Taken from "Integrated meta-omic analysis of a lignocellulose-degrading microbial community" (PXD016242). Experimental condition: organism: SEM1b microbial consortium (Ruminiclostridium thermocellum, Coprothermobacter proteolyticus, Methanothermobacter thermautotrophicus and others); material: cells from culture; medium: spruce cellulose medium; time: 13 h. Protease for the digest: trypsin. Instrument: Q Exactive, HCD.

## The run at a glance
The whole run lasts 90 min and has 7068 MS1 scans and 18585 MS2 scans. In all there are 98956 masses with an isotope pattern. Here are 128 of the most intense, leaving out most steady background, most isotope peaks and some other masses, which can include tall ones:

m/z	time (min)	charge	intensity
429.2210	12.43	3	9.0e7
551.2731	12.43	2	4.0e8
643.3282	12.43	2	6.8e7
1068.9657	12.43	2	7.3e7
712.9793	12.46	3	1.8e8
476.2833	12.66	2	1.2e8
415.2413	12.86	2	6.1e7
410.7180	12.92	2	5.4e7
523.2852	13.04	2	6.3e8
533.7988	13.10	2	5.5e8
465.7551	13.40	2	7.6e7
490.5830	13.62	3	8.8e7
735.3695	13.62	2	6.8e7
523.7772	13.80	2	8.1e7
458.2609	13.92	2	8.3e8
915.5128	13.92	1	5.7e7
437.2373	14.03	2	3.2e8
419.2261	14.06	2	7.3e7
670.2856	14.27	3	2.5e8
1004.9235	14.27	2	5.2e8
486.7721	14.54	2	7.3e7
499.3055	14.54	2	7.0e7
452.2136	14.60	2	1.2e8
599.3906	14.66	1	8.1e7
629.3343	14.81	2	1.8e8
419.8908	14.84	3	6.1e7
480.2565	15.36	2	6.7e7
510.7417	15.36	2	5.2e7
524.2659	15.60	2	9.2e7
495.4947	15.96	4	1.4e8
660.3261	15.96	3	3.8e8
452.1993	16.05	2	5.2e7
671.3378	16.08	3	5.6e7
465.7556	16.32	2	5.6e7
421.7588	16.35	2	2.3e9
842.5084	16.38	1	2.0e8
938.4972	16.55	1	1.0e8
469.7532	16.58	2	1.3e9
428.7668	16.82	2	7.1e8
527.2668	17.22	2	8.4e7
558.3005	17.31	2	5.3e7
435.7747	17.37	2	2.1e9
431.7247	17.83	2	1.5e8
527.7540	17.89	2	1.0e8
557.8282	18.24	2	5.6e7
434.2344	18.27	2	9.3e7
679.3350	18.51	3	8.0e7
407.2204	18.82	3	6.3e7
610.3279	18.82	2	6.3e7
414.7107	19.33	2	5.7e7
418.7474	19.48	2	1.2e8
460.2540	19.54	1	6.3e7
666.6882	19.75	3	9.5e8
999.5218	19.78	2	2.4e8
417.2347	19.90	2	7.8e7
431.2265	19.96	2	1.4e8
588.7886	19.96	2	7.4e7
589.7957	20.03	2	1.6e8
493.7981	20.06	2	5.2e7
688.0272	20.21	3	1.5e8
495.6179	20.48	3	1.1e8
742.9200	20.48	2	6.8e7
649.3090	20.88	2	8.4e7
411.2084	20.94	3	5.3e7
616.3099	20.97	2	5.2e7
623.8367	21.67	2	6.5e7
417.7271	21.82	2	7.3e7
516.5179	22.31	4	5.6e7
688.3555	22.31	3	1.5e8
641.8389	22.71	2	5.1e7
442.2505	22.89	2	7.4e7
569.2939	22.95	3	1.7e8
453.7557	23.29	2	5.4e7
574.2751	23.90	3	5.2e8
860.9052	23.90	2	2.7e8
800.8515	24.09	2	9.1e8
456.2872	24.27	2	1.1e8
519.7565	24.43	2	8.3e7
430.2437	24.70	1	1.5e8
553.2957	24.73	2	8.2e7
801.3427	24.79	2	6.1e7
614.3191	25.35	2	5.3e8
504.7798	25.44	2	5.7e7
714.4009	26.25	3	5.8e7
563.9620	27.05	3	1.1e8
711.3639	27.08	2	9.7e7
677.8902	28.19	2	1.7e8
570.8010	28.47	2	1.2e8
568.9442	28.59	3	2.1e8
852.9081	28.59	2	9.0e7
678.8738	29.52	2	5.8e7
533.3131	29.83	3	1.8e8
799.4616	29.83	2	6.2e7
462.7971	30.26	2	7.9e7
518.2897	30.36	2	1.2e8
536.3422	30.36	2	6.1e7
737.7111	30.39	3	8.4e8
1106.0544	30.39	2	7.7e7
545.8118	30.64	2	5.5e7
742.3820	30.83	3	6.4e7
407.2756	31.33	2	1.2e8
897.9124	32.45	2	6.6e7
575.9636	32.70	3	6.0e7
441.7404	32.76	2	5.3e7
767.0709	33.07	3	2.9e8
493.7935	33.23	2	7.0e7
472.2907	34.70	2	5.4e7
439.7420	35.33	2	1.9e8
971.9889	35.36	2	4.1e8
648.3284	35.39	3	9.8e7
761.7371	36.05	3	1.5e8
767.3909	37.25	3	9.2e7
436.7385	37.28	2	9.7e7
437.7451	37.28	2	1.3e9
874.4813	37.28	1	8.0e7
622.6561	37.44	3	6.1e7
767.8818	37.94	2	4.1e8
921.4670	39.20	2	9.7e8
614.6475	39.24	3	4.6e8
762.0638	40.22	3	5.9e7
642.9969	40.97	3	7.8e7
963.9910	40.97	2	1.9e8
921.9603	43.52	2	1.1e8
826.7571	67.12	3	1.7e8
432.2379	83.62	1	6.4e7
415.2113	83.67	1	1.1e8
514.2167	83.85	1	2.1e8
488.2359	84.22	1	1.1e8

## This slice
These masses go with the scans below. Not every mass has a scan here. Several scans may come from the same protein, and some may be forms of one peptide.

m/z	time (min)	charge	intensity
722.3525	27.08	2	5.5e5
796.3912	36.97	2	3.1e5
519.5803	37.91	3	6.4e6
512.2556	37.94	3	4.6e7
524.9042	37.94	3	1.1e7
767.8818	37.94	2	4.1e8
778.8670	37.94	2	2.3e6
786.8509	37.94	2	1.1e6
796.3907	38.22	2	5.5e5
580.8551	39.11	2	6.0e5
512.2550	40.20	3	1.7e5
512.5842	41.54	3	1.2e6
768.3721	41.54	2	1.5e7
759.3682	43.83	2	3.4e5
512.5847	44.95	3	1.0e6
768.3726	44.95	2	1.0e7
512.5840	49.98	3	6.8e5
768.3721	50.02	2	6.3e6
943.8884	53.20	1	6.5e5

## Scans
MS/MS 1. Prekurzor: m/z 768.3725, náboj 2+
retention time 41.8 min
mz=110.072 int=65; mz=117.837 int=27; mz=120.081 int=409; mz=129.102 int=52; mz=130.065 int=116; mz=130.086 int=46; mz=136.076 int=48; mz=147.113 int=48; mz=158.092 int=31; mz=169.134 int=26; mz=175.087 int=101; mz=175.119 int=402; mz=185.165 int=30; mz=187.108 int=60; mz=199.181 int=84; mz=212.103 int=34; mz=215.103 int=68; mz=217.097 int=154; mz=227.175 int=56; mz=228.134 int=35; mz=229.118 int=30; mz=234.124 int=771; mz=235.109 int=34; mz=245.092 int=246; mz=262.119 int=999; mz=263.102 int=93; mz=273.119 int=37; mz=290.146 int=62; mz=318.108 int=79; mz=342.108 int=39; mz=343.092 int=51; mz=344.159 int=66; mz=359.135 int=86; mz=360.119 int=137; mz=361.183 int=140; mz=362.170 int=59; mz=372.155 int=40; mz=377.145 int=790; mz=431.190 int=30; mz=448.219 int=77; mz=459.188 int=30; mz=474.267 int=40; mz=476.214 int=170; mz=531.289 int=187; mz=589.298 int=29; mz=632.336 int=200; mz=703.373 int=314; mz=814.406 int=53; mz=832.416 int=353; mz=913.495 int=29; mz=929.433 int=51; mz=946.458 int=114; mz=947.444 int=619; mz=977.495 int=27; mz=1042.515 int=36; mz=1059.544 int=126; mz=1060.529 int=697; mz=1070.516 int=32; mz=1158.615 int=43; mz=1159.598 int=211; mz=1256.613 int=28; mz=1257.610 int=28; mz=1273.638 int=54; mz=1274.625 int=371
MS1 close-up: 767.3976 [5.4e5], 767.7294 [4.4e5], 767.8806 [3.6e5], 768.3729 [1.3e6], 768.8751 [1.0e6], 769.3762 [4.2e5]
Labelled peaks: 175.119 is y1, 290.146 is y2, 361.183 is y3, 474.267 is y4, 531.289 is y5, 632.336 is y6, 703.373 is y7, 832.416 is y8, 947.444 is y9, 1060.529 is y10, 1159.598 is y11, 1274.625 is y12, 262.119 is b2, 377.145 is b3, 476.214 is b4, 589.298 is b5, 158.092 is y1-NH3, 273.119 is y2-NH3, 344.159 is y3-NH3, 814.406 is y8-H2O, 929.433 is y9-H2O, 1042.515 is y10-H2O, 1256.613 is y12-H2O, 245.092 is b2-NH3, 359.135 is b3-H2O, 360.119 is b3-NH3, 459.188 is b4-NH3, 234.124 is a2, 448.219 is a4, 187.108 is internal DV-CO, 215.103 is internal DV, 229.118 is internal LN[Deamidated], 235.109 is internal FD-CO, 263.102 is internal FD, 362.170 is internal FDV, 120.081 is Imm-F, 1257.610 is y12-H2O isotope
Possible identities:
1. NFDVLN[Deamidated]EATGLADR, probability 0.99
Protein: Alkyl hydroperoxide reductase C (Cthe_1965, A3DGV4, Acetivibrio thermocellus)

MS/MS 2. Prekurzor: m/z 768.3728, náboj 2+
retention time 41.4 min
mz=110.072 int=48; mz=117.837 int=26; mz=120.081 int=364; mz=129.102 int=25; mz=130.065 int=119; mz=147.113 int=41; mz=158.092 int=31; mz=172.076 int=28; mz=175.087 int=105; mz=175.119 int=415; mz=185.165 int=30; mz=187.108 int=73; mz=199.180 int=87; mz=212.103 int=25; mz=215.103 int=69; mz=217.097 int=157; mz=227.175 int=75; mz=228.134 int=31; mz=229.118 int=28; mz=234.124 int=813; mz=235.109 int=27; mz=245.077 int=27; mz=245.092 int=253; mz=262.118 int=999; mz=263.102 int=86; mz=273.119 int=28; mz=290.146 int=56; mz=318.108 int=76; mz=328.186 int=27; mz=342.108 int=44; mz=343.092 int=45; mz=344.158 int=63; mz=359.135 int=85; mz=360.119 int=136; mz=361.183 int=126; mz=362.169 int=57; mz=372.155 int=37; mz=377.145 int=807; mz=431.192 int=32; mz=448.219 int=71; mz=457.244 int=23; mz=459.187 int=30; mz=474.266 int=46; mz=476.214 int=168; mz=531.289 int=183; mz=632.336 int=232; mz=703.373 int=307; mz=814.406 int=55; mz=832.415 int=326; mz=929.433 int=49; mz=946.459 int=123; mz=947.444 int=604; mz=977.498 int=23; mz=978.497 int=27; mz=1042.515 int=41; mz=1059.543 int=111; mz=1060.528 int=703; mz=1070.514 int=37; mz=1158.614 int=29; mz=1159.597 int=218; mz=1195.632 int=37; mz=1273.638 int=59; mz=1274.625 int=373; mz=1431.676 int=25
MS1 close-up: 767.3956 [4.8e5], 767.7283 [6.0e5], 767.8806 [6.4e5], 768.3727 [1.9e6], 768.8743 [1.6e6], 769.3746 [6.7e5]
The same precursor as scan 1 and at about the same time. Recurring here: scan 1's y5, y6, y7, y8, y9, y10, y11 and y12.
Labelled peaks: 175.119 is y1, 290.146 is y2, 361.183 is y3, 474.266 is y4, 531.289 is y5, 632.336 is y6, 703.373 is y7, 832.415 is y8, 947.444 is y9, 1060.528 is y10, 1159.597 is y11, 1274.625 is y12, 262.118 is b2, 377.145 is b3, 476.214 is b4, 158.092 is y1-NH3, 273.119 is y2-NH3, 344.158 is y3-NH3, 457.244 is y4-NH3, 814.406 is y8-H2O, 929.433 is y9-H2O, 1042.515 is y10-H2O, 245.092 is b2-NH3, 359.135 is b3-H2O, 360.119 is b3-NH3, 459.187 is b4-NH3, 234.124 is a2, 448.219 is a4, 187.108 is internal DV-CO, 215.103 is internal DV, 229.118 is internal LN[Deamidated], 235.109 is internal FD-CO, 245.077 is internal N[Deamidated]E, 263.102 is internal FD, 328.186 is internal DVL, 362.169 is internal FDV, 120.081 is Imm-F
Possible identities:
1. NFDVLN[Deamidated]EATGLADR, probability 0.99
Protein: Alkyl hydroperoxide reductase C (Cthe_1965, A3DGV4, Acetivibrio thermocellus)

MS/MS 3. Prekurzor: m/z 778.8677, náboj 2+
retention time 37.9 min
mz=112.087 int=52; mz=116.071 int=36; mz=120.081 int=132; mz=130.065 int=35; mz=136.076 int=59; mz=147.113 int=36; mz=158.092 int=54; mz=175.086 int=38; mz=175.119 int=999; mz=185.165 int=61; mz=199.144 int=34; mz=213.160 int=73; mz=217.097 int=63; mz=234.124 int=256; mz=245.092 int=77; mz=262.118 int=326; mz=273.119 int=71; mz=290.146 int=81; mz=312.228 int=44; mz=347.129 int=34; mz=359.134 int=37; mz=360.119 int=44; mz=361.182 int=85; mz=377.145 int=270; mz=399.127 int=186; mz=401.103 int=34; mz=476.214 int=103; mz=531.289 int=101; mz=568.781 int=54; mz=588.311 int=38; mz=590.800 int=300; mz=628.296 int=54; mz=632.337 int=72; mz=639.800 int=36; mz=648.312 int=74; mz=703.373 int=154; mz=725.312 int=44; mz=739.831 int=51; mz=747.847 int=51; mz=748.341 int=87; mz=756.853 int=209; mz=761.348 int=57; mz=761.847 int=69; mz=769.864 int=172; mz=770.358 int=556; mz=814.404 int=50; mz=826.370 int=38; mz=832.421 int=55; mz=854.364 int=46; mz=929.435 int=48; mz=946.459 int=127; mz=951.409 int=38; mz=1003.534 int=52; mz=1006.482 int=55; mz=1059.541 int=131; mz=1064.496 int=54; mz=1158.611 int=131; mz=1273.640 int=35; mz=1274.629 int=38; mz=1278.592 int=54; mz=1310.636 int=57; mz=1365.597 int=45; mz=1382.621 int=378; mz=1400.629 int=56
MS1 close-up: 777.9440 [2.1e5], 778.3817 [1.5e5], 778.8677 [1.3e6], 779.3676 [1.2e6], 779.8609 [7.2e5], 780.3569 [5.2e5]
Against scan 2, the neutral mass is about 20.99 Da heavier. Shared peaks include scan 2's b2, y1, y2, y3, y5, y6, y7 and y8.
Labelled peaks: 175.119 is y1, 290.146 is y2, 361.182 is y3, 531.289 is y5, 632.337 is y6, 703.373 is y7, 832.421 is y8, 946.459 is y9, 1059.541 is y10, 1158.611 is y11, 648.312 is y12 2+, 262.118 is b2, 399.127 is b3, 854.364 is b7, 1382.621 is b13, 158.092 is y1-NH3, 273.119 is y2-NH3, 814.404 is y8-H2O, 929.435 is y9-NH3, 1278.592 is y12-NH3, 639.800 is y12-NH3 2+, 245.092 is b2-NH3, 1365.597 is b13-NH3, 234.124 is a2, 826.370 is a7, 769.864 is precursor-H2O 2+, 770.358 is precursor-NH3 2+, 185.165 is internal VL-CO, 213.160 is internal VL, 112.087 is Imm-R-NH3, 120.081 is Imm-F
Possible identities:
1. NFDVLNEATGLADR with a sodium ion in place of a proton (+21.982 Da); the site is not settled, probability 0.90
Protein: Alkyl hydroperoxide reductase C (Cthe_1965, A3DGV4, Acetivibrio thermocellus)

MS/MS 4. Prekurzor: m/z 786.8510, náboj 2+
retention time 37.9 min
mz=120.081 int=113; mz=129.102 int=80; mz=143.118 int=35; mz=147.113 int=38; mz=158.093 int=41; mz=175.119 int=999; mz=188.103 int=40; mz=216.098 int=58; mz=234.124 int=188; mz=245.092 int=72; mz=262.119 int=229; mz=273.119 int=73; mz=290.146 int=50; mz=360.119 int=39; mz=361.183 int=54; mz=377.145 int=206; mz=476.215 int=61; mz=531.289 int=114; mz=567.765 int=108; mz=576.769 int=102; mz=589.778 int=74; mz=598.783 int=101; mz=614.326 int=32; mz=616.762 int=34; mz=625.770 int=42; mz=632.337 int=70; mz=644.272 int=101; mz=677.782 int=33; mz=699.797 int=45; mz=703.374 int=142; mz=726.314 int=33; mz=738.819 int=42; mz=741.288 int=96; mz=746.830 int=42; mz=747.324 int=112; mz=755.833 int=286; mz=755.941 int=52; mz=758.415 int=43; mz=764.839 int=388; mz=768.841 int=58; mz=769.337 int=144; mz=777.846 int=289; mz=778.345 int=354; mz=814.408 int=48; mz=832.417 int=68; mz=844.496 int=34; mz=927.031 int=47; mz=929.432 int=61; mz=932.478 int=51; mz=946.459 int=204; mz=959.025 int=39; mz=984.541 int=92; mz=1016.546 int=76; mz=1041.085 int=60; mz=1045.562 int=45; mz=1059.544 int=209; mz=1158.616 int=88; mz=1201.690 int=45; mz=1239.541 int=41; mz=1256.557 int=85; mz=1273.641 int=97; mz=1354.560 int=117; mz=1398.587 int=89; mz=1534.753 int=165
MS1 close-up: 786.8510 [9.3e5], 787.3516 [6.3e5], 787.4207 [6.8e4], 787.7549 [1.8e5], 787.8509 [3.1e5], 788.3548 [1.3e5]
Against scan 3, the neutral mass is about 15.97 Da heavier. Recurring here: that scan's y3, y5, y6, y7, y8, y9, y10 and y11. Shifted by that mass: scan 3's b13 to 1398.587.
Labelled peaks: 175.119 is y1, 290.146 is y2, 361.183 is y3, 531.289 is y5, 632.337 is y6, 703.374 is y7, 832.417 is y8, 946.459 is y9, 1059.544 is y10, 1158.616 is y11, 262.119 is b2, 741.288 is b6, 1398.587 is b13, 158.093 is y1-NH3, 273.119 is y2-NH3, 614.326 is y6-H2O, 814.408 is y8-H2O, 929.432 is y9-NH3, 245.092 is b2-NH3, 234.124 is a2, 777.846 is precursor-H2O 2+, 778.345 is precursor-NH3 2+, 120.081 is Imm-F
Possible identities:
1. NFDVLNEATGLADR with a calcium ion in place of two protons (+37.947 Da); the site is not settled, probability 0.90
Protein: Alkyl hydroperoxide reductase C (Cthe_1965, A3DGV4, Acetivibrio thermocellus)

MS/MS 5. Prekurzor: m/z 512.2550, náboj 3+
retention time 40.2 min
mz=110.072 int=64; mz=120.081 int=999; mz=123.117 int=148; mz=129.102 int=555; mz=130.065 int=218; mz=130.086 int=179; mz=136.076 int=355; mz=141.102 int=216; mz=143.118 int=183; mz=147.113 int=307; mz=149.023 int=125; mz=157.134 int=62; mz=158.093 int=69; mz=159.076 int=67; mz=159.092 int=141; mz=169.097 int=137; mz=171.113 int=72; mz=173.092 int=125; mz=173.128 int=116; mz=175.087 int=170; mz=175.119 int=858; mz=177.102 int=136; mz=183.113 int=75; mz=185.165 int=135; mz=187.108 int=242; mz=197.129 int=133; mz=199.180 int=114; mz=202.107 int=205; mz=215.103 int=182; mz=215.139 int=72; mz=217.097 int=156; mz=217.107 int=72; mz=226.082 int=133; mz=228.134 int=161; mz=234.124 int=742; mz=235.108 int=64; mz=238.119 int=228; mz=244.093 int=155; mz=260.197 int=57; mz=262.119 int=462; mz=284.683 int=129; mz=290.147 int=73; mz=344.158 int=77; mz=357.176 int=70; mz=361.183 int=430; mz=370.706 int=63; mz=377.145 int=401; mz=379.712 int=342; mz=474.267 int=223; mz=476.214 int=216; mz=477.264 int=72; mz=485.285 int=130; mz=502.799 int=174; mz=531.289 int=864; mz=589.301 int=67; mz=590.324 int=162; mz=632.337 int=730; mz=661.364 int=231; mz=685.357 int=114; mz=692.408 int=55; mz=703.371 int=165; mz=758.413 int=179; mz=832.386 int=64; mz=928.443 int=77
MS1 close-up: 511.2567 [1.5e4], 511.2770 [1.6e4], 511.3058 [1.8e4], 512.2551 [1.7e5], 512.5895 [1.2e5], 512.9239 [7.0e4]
Compared with scan 1, this peptide measures about 0.99 Da lighter. The peaks in common include scan 1's b5, y1, y2, y3, y4, y5, y6 and y7.
Labelled peaks: 175.119 is y1, 290.147 is y2, 361.183 is y3, 474.267 is y4, 531.289 is y5, 632.337 is y6, 703.371 is y7, 262.119 is b2, 377.145 is b3, 476.214 is b4, 589.301 is b5, 832.386 is b7, 158.093 is y1-NH3, 344.158 is y3-NH3, 685.357 is y7-H2O, 928.443 is y9-H2O, 234.124 is a2, 143.118 is internal GL-CO, 159.076 is internal TG, 171.113 is internal GL, 173.092 is internal AT, 187.108 is internal DV-CO, 215.103 is internal DV, 226.082 is internal NE-H2O, 228.134 is internal LN, 244.093 is internal NE, 357.176 is internal LNE, 120.081 is Imm-F
Possible identities:
1. NFDVLNEATGLADR, probability 0.99
Protein: Alkyl hydroperoxide reductase C (Cthe_1965, A3DGV4, Acetivibrio thermocellus)

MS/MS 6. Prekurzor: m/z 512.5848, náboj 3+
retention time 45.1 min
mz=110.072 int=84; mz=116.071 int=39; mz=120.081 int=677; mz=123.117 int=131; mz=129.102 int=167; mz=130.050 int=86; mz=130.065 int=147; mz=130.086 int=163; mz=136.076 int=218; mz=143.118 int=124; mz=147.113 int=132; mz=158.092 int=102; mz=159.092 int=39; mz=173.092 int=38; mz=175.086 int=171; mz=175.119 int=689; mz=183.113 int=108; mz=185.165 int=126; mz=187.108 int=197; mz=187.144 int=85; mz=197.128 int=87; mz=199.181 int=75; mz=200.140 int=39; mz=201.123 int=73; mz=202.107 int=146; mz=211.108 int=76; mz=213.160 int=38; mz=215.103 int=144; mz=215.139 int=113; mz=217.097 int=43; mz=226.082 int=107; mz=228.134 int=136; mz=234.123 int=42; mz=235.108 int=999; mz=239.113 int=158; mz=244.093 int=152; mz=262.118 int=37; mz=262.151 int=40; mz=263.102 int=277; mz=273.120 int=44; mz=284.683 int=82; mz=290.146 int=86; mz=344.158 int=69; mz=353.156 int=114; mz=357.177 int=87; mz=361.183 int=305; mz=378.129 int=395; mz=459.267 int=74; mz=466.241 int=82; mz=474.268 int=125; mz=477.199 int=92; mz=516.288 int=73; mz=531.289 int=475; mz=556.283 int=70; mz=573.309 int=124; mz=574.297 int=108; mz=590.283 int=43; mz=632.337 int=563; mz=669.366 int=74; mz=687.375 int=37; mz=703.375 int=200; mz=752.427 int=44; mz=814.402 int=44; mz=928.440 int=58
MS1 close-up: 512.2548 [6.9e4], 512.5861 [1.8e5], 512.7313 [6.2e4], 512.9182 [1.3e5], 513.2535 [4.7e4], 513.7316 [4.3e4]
The same neutral mass as scan 2, at another charge, but 4 min later. A modification may sit on another residue here, which would move the fragments between the two sites. The peaks in common include scan 2's y1, y2, y3, y4, y5, y6 and y7.
Labelled peaks: 175.119 is y1, 290.146 is y2, 361.183 is y3, 474.268 is y4, 531.289 is y5, 632.337 is y6, 703.375 is y7, 263.102 is b2, 378.129 is b3, 477.199 is b4, 590.283 is b5, 158.092 is y1-NH3, 273.120 is y2-NH3, 344.158 is y3-NH3, 814.402 is y8-H2O, 928.440 is y9-H2O, 235.108 is a2, 173.092 is internal AT, 185.165 is internal VL-CO, 187.108 is internal DV-CO, 200.140 is internal LN-CO, 213.160 is internal VL, 215.103 is internal DV, 226.082 is internal NE-H2O, 228.134 is internal LN, 244.093 is internal NE, 357.177 is internal LNE, 120.081 is Imm-F
Possible identities:
1. N[Deamidated]FDVLNEATGLADR, probability 0.98
Protein: Alkyl hydroperoxide reductase C (Cthe_1965, A3DGV4, Acetivibrio thermocellus)

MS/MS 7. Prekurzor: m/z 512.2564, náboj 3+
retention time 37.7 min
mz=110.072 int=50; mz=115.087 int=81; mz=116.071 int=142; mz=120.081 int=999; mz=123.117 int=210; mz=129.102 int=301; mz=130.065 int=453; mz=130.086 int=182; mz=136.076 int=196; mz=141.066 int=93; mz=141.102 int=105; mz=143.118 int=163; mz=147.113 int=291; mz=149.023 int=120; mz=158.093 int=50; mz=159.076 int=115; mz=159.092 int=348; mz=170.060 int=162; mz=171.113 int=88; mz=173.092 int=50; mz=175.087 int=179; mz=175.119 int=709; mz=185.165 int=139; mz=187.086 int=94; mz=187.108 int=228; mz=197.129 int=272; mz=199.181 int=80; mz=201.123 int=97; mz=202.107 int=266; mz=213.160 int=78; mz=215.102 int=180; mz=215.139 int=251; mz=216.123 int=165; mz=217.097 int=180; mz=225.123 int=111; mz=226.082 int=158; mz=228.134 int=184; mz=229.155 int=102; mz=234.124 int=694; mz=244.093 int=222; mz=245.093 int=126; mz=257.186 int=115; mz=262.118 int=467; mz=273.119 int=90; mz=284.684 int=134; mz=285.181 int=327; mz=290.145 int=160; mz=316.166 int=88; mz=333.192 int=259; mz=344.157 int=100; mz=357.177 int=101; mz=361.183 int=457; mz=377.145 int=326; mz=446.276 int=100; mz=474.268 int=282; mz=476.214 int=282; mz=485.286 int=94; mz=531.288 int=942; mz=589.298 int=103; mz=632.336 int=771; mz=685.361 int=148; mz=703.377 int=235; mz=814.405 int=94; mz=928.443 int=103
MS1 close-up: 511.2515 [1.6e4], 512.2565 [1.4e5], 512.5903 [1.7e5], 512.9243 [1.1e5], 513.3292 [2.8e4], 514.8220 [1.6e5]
Same precursor as scan 5, but 2 min earlier. The peaks in common include scan 5's b5, y1, y2, y3, y4, y5, y6 and y7.
Labelled peaks: 175.119 is y1, 290.145 is y2, 361.183 is y3, 474.268 is y4, 531.288 is y5, 632.336 is y6, 703.377 is y7, 262.118 is b2, 377.145 is b3, 476.214 is b4, 589.298 is b5, 158.093 is y1-NH3, 273.119 is y2-NH3, 344.157 is y3-NH3, 685.361 is y7-H2O, 814.405 is y8-H2O, 928.443 is y9-H2O, 245.093 is b2-NH3, 234.124 is a2, 141.066 is internal TG-H2O, 143.118 is internal GL-CO, 159.076 is internal TG, 171.113 is internal GL, 173.092 is internal AT, 185.165 is internal VL-CO, 187.108 is internal DV-CO, 213.160 is internal VL, 215.102 is internal DV, 226.082 is internal NE-H2O, 228.134 is internal LN, 244.093 is internal NE, 357.177 is internal LNE, 120.081 is Imm-F
Possible identities:
1. NFDVLNEATGLADR, probability 0.99
Protein: Alkyl hydroperoxide reductase C (Cthe_1965, A3DGV4, Acetivibrio thermocellus)

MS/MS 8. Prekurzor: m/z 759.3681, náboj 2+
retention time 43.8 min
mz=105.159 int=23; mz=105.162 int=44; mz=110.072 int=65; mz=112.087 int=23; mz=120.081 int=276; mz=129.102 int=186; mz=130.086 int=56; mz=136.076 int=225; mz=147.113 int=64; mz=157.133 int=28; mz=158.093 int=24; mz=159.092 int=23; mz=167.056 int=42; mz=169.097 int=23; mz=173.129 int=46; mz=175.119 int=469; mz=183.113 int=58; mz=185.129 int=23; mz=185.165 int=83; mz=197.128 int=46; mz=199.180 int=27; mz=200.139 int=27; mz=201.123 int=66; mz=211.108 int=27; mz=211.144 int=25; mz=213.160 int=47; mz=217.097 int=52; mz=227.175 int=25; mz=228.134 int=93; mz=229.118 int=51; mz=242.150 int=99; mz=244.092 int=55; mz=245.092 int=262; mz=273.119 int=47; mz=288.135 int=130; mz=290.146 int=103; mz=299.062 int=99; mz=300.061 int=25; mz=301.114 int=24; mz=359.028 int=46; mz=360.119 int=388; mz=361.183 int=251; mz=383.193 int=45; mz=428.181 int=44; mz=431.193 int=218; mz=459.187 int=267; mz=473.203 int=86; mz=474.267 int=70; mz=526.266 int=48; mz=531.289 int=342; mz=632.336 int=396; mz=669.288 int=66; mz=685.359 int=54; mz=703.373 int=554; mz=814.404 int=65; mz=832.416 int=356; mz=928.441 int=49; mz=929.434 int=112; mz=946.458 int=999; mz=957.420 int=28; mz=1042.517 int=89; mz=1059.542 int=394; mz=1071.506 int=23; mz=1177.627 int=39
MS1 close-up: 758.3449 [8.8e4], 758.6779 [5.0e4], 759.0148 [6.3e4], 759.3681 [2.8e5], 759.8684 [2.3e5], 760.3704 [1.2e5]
Compared with scan 5, the neutral mass is about 17.02 Da lighter. Recurring here: that scan's y1, y2, y3, y4, y5, y6 and y7. Shifted by that mass: scan 5's b2 to 245.092, b3 to 360.119, b4 to 459.187.
Labelled peaks: 175.119 is y1, 290.146 is y2, 361.183 is y3, 474.267 is y4, 531.289 is y5, 632.336 is y6, 703.373 is y7, 832.416 is y8, 946.458 is y9, 1059.542 is y10, 245.092 is b2, 360.119 is b3, 459.187 is b4, 158.093 is y1-NH3, 273.119 is y2-NH3, 685.359 is y7-H2O, 814.404 is y8-H2O, 928.441 is y9-H2O, 929.434 is y9-NH3, 1042.517 is y10-NH3, 669.288 is b6-NH3, 217.097 is a2, 431.193 is a4, 157.133 is internal LA-CO, 185.129 is internal LA, 185.165 is internal VL-CO, 200.139 is internal LN-CO, 213.160 is internal VL, 228.134 is internal LN, 242.150 is internal GLA, 244.092 is internal NE, 112.087 is Imm-R-NH3, 120.081 is Imm-F
Possible identities:
1. N[Ammonia-loss]FDVLNEATGLADR, probability 0.75
Protein: Alkyl hydroperoxide reductase C (Cthe_1965, A3DGV4, Acetivibrio thermocellus), if the peptide is right

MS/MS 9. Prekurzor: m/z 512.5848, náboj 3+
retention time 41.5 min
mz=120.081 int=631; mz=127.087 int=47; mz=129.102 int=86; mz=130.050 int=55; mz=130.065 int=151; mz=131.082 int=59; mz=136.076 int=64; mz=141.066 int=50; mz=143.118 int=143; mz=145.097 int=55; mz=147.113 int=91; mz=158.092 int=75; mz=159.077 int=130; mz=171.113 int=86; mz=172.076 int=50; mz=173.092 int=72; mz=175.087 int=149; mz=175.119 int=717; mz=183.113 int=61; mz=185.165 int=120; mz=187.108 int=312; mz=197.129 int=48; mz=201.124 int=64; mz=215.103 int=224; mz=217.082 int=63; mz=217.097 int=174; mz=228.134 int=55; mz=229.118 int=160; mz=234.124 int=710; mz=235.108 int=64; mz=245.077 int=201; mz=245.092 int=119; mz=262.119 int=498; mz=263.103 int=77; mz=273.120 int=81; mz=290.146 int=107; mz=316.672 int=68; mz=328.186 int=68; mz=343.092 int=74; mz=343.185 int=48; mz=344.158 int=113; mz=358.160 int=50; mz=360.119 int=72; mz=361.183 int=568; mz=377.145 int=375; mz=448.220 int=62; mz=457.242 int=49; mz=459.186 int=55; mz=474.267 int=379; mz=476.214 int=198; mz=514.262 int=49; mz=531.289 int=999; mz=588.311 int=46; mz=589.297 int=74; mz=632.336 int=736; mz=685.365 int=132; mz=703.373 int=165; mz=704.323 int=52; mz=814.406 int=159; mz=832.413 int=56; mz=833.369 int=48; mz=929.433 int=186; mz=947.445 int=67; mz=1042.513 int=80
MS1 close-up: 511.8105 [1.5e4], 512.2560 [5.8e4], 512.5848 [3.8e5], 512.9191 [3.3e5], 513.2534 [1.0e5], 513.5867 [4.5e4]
Same precursor as scan 6, but 4 min earlier. A modification may sit on another residue here, which would move the fragments between the two sites. The peaks in common include scan 6's y1, y2, y3, y4, y5, y6 and y7.
Labelled peaks: 175.119 is y1, 290.146 is y2, 361.183 is y3, 474.267 is y4, 531.289 is y5, 632.336 is y6, 316.672 is y6 2+, 703.373 is y7, 832.413 is y8, 947.445 is y9, 262.119 is b2, 377.145 is b3, 476.214 is b4, 589.297 is b5, 704.323 is b6, 833.369 is b7, 158.092 is y1-NH3, 273.120 is y2-NH3, 344.158 is y3-NH3, 457.242 is y4-NH3, 514.262 is y5-NH3, 685.365 is y7-H2O, 343.185 is y7-H2O 2+, 814.406 is y8-H2O, 929.433 is y9-H2O, 1042.513 is y10-H2O, 245.092 is b2-NH3, 360.119 is b3-NH3, 459.186 is b4-NH3, 234.124 is a2, 448.220 is a4, 131.082 is internal TG-CO, 141.066 is internal TG-H2O, 143.118 is internal GL-CO, 145.097 is internal AT-CO, 159.077 is internal TG, 171.113 is internal GL, 173.092 is internal AT, 187.108 is internal DV-CO, 201.124 is internal LN[Deamidated]-CO, 215.103 is internal DV, 217.082 is internal N[Deamidated]E-CO, 229.118 is internal LN[Deamidated], 235.108 is internal FD-CO, 245.077 is internal N[Deamidated]E, 263.103 is internal FD, 328.186 is internal DVL, 358.160 is internal LN[Deamidated]E, 120.081 is Imm-F
Possible identities:
1. NFDVLN[Deamidated]EATGLADR, probability 0.99
Protein: Alkyl hydroperoxide reductase C (Cthe_1965, A3DGV4, Acetivibrio thermocellus)

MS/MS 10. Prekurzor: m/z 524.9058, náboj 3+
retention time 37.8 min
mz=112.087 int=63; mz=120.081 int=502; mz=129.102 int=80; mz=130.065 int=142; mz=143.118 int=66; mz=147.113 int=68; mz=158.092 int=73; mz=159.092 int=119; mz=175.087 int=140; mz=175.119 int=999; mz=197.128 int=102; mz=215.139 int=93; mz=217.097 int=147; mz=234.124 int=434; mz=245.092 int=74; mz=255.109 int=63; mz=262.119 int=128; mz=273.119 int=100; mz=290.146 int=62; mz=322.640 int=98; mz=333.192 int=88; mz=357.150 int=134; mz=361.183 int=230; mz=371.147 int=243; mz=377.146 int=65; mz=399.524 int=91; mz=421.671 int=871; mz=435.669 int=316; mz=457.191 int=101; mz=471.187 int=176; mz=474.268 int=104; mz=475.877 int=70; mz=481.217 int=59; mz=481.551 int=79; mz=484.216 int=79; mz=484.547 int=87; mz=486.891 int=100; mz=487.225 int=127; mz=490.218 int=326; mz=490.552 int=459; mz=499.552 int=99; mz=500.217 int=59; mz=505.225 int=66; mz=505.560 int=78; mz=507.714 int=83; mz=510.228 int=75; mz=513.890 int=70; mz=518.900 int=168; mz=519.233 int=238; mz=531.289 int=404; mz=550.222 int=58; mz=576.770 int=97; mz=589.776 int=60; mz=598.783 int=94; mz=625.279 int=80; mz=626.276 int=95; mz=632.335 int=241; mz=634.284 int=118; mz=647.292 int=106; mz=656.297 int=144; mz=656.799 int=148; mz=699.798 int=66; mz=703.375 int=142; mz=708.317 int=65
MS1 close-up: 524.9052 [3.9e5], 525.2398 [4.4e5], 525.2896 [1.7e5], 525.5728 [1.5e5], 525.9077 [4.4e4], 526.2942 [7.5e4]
The same neutral mass as scan 4, at another charge and at about the same time. A modification may sit on another residue here, which would move the fragments between the two sites. Recurring here: that scan's b2, y1, y2, y3, y5, y6 and y7.
Labelled peaks: 175.119 is y1, 290.146 is y2, 361.183 is y3, 474.268 is y4, 531.289 is y5, 632.335 is y6, 703.375 is y7, 598.783 is y11 2+, 399.524 is y11 3+, 656.297 is y12 2+, 486.891 is y13 3+, 262.119 is b2, 377.146 is b3, 158.092 is y1-NH3, 273.119 is y2-NH3, 589.776 is y11-H2O 2+, 647.292 is y12-H2O 2+, 245.092 is b2-NH3, 234.124 is a2, 518.900 is precursor-H2O 3+, 519.233 is precursor-NH3 3+, 112.087 is Imm-R-NH3, 120.081 is Imm-F, 487.225 is y13 3+ isotope, 656.799 is y12 2+ isotope
Possible identities:
1. NFDVLNEATGLADR, carrying a calcium ion in place of two protons (+37.947 Da) at an undetermined site, probability 0.90
Protein: Alkyl hydroperoxide reductase C (Cthe_1965, A3DGV4, Acetivibrio thermocellus)

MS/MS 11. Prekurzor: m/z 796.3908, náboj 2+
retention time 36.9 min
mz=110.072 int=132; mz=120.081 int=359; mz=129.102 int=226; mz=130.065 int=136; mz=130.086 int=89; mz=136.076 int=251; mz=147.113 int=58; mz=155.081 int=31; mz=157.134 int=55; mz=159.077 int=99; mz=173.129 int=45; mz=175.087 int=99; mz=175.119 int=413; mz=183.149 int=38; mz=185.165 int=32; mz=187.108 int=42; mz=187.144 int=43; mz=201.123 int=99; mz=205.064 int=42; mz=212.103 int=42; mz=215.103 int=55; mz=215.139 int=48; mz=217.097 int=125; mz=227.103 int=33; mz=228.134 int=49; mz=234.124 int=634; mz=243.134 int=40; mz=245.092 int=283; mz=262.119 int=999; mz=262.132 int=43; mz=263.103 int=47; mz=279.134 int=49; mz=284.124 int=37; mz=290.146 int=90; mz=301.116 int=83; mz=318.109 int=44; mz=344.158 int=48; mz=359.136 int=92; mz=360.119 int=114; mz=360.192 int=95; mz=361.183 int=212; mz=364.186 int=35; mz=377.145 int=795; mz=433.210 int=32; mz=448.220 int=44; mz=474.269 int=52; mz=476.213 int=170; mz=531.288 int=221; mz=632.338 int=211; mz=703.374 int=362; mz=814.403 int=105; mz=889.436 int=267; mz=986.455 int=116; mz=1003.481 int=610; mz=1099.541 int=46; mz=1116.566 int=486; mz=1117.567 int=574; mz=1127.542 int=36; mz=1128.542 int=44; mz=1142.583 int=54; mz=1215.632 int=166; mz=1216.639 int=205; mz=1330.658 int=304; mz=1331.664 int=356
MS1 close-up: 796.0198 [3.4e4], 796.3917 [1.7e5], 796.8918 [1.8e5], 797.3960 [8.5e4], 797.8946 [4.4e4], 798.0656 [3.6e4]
Against scan 7, this peptide measures about 57.02 Da heavier. Recurring here: scan 7's b4, y1, y2, y3, y4, y5, y6 and y7.
Labelled peaks: 175.119 is y1, 290.146 is y2, 361.183 is y3, 474.269 is y4, 531.288 is y5, 632.338 is y6, 703.374 is y7, 889.436 is y8, 1003.481 is y9, 1116.566 is y10, 1215.632 is y11, 1330.658 is y12, 262.119 is b2, 377.145 is b3, 476.213 is b4, 344.158 is y3-NH3, 986.455 is y9-NH3, 1099.541 is y10-NH3, 245.092 is b2-NH3, 359.136 is b3-H2O, 360.119 is b3-NH3, 234.124 is a2, 448.220 is a4, 159.077 is internal TG, 187.108 is internal DV-CO, 215.103 is internal DV, 228.134 is internal LN, 263.103 is internal FD, 301.116 is internal NE[Carbamidomethyl], 120.081 is Imm-F, 1117.567 is y10 isotope, 1216.639 is y11 isotope, 1331.664 is y12 isotope
Possible identities:
1. NFDVLNE[Carbamidomethyl]ATGLADR, probability 0.90
Protein: Alkyl hydroperoxide reductase C (Cthe_1965, A3DGV4, Acetivibrio thermocellus)

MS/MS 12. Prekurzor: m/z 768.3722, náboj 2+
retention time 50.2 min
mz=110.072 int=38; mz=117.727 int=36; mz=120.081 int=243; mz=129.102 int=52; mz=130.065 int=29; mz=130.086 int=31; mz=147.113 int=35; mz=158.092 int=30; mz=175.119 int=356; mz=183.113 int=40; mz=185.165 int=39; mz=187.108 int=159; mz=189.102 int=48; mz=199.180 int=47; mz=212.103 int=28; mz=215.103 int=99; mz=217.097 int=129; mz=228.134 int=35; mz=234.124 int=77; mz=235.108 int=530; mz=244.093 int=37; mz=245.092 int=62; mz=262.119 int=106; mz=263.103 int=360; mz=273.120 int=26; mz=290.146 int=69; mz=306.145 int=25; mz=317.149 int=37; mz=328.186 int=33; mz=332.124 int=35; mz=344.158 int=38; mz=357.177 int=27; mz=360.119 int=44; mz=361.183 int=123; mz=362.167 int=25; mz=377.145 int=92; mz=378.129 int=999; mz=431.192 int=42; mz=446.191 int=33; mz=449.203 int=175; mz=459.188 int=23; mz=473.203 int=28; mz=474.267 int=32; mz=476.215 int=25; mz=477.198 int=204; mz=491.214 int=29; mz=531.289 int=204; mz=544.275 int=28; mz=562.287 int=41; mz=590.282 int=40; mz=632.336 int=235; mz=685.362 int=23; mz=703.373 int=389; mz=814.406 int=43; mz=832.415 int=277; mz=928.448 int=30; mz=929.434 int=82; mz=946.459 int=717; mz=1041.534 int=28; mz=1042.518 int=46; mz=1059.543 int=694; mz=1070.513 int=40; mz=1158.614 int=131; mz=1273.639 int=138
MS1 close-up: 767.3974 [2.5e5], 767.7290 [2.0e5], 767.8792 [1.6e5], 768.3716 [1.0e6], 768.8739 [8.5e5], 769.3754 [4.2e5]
Same precursor as scan 1, but 8 min later. A modification may sit on another residue here, which would move the fragments between the two sites. Shared peaks include scan 1's y1, y2, y3, y4, y5, y6, y7 and y8.
Labelled peaks: 175.119 is y1, 290.146 is y2, 361.183 is y3, 474.267 is y4, 531.289 is y5, 632.336 is y6, 703.373 is y7, 832.415 is y8, 946.459 is y9, 1059.543 is y10, 1158.614 is y11, 1273.639 is y12, 263.103 is b2, 378.129 is b3, 477.198 is b4, 590.282 is b5, 158.092 is y1-NH3, 273.120 is y2-NH3, 344.158 is y3-NH3, 685.362 is y7-H2O, 814.406 is y8-H2O, 928.448 is y9-H2O, 929.434 is y9-NH3, 1041.534 is y10-H2O, 1042.518 is y10-NH3, 245.092 is b2-H2O, 360.119 is b3-H2O, 459.188 is b4-H2O, 235.108 is a2, 449.203 is a4, 562.287 is a5, 187.108 is internal DV-CO, 215.103 is internal DV, 228.134 is internal LN, 244.093 is internal NE, 328.186 is internal DVL, 357.177 is internal LNE, 120.081 is Imm-F
Possible identities:
1. N[Deamidated]FDVLNEATGLADR, probability 0.98
Protein: Alkyl hydroperoxide reductase C (Cthe_1965, A3DGV4, Acetivibrio thermocellus)

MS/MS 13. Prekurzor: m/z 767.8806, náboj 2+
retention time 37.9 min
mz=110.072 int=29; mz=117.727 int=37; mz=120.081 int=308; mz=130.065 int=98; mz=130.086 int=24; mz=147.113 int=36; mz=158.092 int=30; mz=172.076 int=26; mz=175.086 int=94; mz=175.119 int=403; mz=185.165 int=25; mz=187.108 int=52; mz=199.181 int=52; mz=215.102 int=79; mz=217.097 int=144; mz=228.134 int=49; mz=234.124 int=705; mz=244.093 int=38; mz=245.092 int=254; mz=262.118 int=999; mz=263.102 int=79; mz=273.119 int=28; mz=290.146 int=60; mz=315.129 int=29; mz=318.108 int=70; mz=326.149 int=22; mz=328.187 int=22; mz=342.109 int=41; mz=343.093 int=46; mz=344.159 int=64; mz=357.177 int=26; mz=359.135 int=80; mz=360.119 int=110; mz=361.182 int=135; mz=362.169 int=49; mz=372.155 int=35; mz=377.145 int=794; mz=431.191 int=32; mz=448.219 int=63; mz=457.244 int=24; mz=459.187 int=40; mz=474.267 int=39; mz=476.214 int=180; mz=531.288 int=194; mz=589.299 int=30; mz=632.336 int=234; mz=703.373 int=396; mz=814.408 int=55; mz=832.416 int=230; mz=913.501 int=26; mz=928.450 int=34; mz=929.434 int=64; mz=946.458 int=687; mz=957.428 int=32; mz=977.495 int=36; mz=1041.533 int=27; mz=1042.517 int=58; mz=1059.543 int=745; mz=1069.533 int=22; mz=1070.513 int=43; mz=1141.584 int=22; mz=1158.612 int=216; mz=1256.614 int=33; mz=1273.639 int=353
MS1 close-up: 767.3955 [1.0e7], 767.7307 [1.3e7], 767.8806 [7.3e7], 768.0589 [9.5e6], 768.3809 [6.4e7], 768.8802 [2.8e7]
The same neutral mass as scan 7, in a different charge state and at about the same time. Recurring here: scan 7's b5, y1, y2, y3, y4, y5, y6 and y7.
Labelled peaks: 175.119 is y1, 290.146 is y2, 361.182 is y3, 474.267 is y4, 531.288 is y5, 632.336 is y6, 703.373 is y7, 832.416 is y8, 946.458 is y9, 1059.543 is y10, 1158.612 is y11, 1273.639 is y12, 262.118 is b2, 377.145 is b3, 476.214 is b4, 589.299 is b5, 158.092 is y1-NH3, 273.119 is y2-NH3, 344.159 is y3-NH3, 457.244 is y4-NH3, 814.408 is y8-H2O, 928.450 is y9-H2O, 929.434 is y9-NH3, 1041.533 is y10-H2O, 1042.517 is y10-NH3, 1141.584 is y11-NH3, 1256.614 is y12-NH3, 245.092 is b2-NH3, 359.135 is b3-H2O, 360.119 is b3-NH3, 459.187 is b4-NH3, 234.124 is a2, 448.219 is a4, 187.108 is internal DV-CO, 215.102 is internal DV, 228.134 is internal LN, 244.093 is internal NE, 263.102 is internal FD, 315.129 is internal NEA, 328.187 is internal DVL, 357.177 is internal LNE, 362.169 is internal FDV, 120.081 is Imm-F
Possible identities:
1. NFDVLNEATGLADR, probability 0.99
Protein: Alkyl hydroperoxide reductase C (Cthe_1965, A3DGV4, Acetivibrio thermocellus)

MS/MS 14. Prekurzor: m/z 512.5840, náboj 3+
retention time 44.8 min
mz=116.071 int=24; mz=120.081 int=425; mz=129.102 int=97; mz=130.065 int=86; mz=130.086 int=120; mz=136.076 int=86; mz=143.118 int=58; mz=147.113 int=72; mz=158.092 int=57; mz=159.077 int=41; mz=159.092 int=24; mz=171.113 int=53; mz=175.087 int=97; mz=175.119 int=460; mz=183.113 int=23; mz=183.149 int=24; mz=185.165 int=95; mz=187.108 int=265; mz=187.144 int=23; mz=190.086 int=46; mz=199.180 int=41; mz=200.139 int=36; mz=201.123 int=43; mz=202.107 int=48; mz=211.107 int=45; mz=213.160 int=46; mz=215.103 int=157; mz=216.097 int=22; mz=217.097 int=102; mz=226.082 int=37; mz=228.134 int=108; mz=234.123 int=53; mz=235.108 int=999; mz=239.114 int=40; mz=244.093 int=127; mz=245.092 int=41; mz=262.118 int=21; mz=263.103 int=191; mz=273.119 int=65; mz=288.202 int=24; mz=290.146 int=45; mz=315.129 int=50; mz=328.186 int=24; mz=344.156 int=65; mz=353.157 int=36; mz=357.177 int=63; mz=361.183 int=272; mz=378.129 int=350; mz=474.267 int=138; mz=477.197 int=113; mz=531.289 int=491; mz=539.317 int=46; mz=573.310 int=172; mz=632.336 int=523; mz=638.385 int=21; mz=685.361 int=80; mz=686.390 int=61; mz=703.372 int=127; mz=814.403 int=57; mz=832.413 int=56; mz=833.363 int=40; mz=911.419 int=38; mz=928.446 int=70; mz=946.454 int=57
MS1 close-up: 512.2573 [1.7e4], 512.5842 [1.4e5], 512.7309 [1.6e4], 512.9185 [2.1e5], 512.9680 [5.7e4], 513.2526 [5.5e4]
Same neutral mass as scan 1, in a different charge state, but 3 min later. A modification may sit on another residue here, which would move the fragments between the two sites. Recurring here: scan 1's y1, y2, y3, y4, y5, y6, y7 and y8.
Labelled peaks: 175.119 is y1, 290.146 is y2, 361.183 is y3, 474.267 is y4, 531.289 is y5, 632.336 is y6, 703.372 is y7, 832.413 is y8, 946.454 is y9, 263.103 is b2, 378.129 is b3, 477.197 is b4, 833.363 is b7, 158.092 is y1-NH3, 273.119 is y2-NH3, 344.156 is y3-NH3, 685.361 is y7-H2O, 814.403 is y8-H2O, 928.446 is y9-H2O, 245.092 is b2-H2O, 235.108 is a2, 143.118 is internal GL-CO, 159.077 is internal TG, 171.113 is internal GL, 185.165 is internal VL-CO, 187.108 is internal DV-CO, 200.139 is internal LN-CO, 213.160 is internal VL, 215.103 is internal DV, 216.097 is internal NE-CO, 226.082 is internal NE-H2O, 228.134 is internal LN, 244.093 is internal NE, 315.129 is internal NEA, 328.186 is internal DVL, 357.177 is internal LNE, 120.081 is Imm-F
Possible identities:
1. N[Deamidated]FDVLNEATGLADR, probability 0.98
Protein: Alkyl hydroperoxide reductase C (Cthe_1965, A3DGV4, Acetivibrio thermocellus)

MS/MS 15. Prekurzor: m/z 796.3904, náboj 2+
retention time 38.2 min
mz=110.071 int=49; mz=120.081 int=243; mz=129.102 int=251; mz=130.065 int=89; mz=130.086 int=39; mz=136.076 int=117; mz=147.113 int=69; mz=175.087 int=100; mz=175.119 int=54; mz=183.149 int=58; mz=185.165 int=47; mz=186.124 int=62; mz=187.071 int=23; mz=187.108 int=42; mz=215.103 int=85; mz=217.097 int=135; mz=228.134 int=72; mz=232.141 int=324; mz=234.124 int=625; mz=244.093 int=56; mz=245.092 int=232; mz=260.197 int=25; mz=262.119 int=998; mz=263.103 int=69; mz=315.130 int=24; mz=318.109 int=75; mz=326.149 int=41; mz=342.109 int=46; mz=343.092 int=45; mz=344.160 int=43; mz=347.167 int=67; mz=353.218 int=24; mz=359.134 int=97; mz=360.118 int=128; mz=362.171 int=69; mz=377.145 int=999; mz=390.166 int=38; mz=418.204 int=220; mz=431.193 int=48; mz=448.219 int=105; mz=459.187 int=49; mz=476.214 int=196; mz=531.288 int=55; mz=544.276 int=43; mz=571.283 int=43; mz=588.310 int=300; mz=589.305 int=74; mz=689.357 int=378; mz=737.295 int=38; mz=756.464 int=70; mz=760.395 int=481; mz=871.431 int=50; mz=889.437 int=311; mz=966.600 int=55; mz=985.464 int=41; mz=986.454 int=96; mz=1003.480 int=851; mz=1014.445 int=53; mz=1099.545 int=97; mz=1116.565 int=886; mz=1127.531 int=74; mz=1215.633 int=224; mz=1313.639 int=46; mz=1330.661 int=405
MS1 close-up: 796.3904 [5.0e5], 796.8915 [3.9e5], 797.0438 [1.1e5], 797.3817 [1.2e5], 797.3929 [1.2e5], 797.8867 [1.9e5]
Same precursor as scan 11. A modification may sit on another residue here, which would move the fragments between the two sites. Recurring here: that scan's b3, b4, y1, y8, y9, y10, y11 and y12.
Labelled peaks: 175.119 is y1, 347.167 is y2, 418.204 is y3, 531.288 is y4, 588.310 is y5, 689.357 is y6, 760.395 is y7, 889.437 is y8, 1003.480 is y9, 1116.565 is y10, 1215.633 is y11, 1330.661 is y12, 262.119 is b2, 377.145 is b3, 476.214 is b4, 871.431 is y8-H2O, 985.464 is y9-H2O, 1099.545 is y10-NH3, 1313.639 is y12-NH3, 245.092 is b2-NH3, 359.134 is b3-H2O, 360.118 is b3-NH3, 459.187 is b4-NH3, 571.283 is b5-H2O, 986.454 is b9-H2O, 234.124 is a2, 448.219 is a4, 187.108 is internal DV-CO, 215.103 is internal DV, 228.134 is internal LN, 244.093 is internal NE, 263.103 is internal FD, 315.130 is internal NEA, 362.171 is internal FDV, 120.081 is Imm-F
Possible identities:
1. NFDVLNEATGLAD[Carbamidomethyl]R, probability 0.65
Protein: Alkyl hydroperoxide reductase C (Cthe_1965, A3DGV4, Acetivibrio thermocellus), if the peptide is right

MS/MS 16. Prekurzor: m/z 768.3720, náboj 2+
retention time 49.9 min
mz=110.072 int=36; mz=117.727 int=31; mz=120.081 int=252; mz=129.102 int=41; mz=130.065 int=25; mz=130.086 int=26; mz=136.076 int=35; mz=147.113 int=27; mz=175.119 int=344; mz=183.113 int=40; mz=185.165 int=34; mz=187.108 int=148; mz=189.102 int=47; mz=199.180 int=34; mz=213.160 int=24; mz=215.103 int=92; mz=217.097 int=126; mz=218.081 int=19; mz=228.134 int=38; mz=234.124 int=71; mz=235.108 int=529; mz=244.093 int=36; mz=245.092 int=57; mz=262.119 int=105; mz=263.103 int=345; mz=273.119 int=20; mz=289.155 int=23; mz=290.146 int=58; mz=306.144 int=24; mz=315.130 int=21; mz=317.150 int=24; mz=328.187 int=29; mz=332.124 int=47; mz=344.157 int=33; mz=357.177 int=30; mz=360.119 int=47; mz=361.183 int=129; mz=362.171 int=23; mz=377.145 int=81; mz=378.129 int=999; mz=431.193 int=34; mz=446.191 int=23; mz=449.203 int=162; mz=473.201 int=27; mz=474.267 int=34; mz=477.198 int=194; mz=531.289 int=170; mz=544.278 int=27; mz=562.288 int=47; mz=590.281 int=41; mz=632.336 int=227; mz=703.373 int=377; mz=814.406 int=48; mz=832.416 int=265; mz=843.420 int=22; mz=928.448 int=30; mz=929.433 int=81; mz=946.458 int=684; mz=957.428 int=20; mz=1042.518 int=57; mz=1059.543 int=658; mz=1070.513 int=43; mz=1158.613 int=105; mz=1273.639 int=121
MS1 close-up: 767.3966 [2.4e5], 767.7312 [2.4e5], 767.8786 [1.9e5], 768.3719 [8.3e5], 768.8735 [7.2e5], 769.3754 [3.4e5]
Same precursor as scan 12 and at about the same time. Recurring here: scan 12's y5, y6, y7, y8, y9, y10, y11 and y12.
Labelled peaks: 175.119 is y1, 290.146 is y2, 361.183 is y3, 474.267 is y4, 531.289 is y5, 632.336 is y6, 703.373 is y7, 832.416 is y8, 946.458 is y9, 1059.543 is y10, 1158.613 is y11, 1273.639 is y12, 263.103 is b2, 378.129 is b3, 477.198 is b4, 590.281 is b5, 273.119 is y2-NH3, 344.157 is y3-NH3, 814.406 is y8-H2O, 928.448 is y9-H2O, 929.433 is y9-NH3, 1042.518 is y10-NH3, 245.092 is b2-H2O, 360.119 is b3-H2O, 235.108 is a2, 449.203 is a4, 562.288 is a5, 185.165 is internal VL-CO, 187.108 is internal DV-CO, 213.160 is internal VL, 215.103 is internal DV, 228.134 is internal LN, 244.093 is internal NE, 315.130 is internal NEA, 328.187 is internal DVL, 357.177 is internal LNE, 362.171 is internal FDV, 120.081 is Imm-F
Possible identities:
1. N[Deamidated]FDVLNEATGLADR, probability 0.99
Protein: Alkyl hydroperoxide reductase C (Cthe_1965, A3DGV4, Acetivibrio thermocellus)

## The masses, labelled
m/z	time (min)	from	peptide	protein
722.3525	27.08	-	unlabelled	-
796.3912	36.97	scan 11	NFDVLNE[Carbamidomethyl]ATGLADR	Alkyl hydroperoxide reductase C (A3DGV4)
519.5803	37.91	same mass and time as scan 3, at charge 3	NFDVLNEATGLADR + a sodium ion in place of a proton (+21.982 Da) (site open)	Alkyl hydroperoxide reductase C (A3DGV4)
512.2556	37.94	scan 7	NFDVLNEATGLADR	Alkyl hydroperoxide reductase C (A3DGV4)
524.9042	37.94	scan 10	NFDVLNEATGLADR plus a calcium ion in place of two protons (+37.947 Da), site not determined	Alkyl hydroperoxide reductase C (A3DGV4)
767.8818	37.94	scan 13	NFDVLNEATGLADR	Alkyl hydroperoxide reductase C (A3DGV4)
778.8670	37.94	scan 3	NFDVLNEATGLADR and a sodium ion in place of a proton (+21.982 Da), position not fixed by the fragments	Alkyl hydroperoxide reductase C (A3DGV4)
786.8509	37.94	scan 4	NFDVLNEATGLADR and a calcium ion in place of two protons (+37.947 Da), position not fixed by the fragments	Alkyl hydroperoxide reductase C (A3DGV4)
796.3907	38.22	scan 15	NFDVLNEATGLAD[Carbamidomethyl]R (uncertain)	Alkyl hydroperoxide reductase C (A3DGV4), if the peptide is right
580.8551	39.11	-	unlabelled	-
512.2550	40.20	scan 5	NFDVLNEATGLADR	Alkyl hydroperoxide reductase C (A3DGV4)
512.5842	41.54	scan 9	NFDVLN[Deamidated]EATGLADR	Alkyl hydroperoxide reductase C (A3DGV4)
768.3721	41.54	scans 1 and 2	NFDVLN[Deamidated]EATGLADR	Alkyl hydroperoxide reductase C (A3DGV4)
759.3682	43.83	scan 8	N[Ammonia-loss]FDVLNEATGLADR (uncertain)	Alkyl hydroperoxide reductase C (A3DGV4), if the peptide is right
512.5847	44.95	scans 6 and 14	N[Deamidated]FDVLNEATGLADR	Alkyl hydroperoxide reductase C (A3DGV4)
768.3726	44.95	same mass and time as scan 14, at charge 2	N[Deamidated]FDVLNEATGLADR	Alkyl hydroperoxide reductase C (A3DGV4)
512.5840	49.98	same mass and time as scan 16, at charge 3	N[Deamidated]FDVLNEATGLADR	Alkyl hydroperoxide reductase C (A3DGV4)
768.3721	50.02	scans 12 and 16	N[Deamidated]FDVLNEATGLADR	Alkyl hydroperoxide reductase C (A3DGV4)
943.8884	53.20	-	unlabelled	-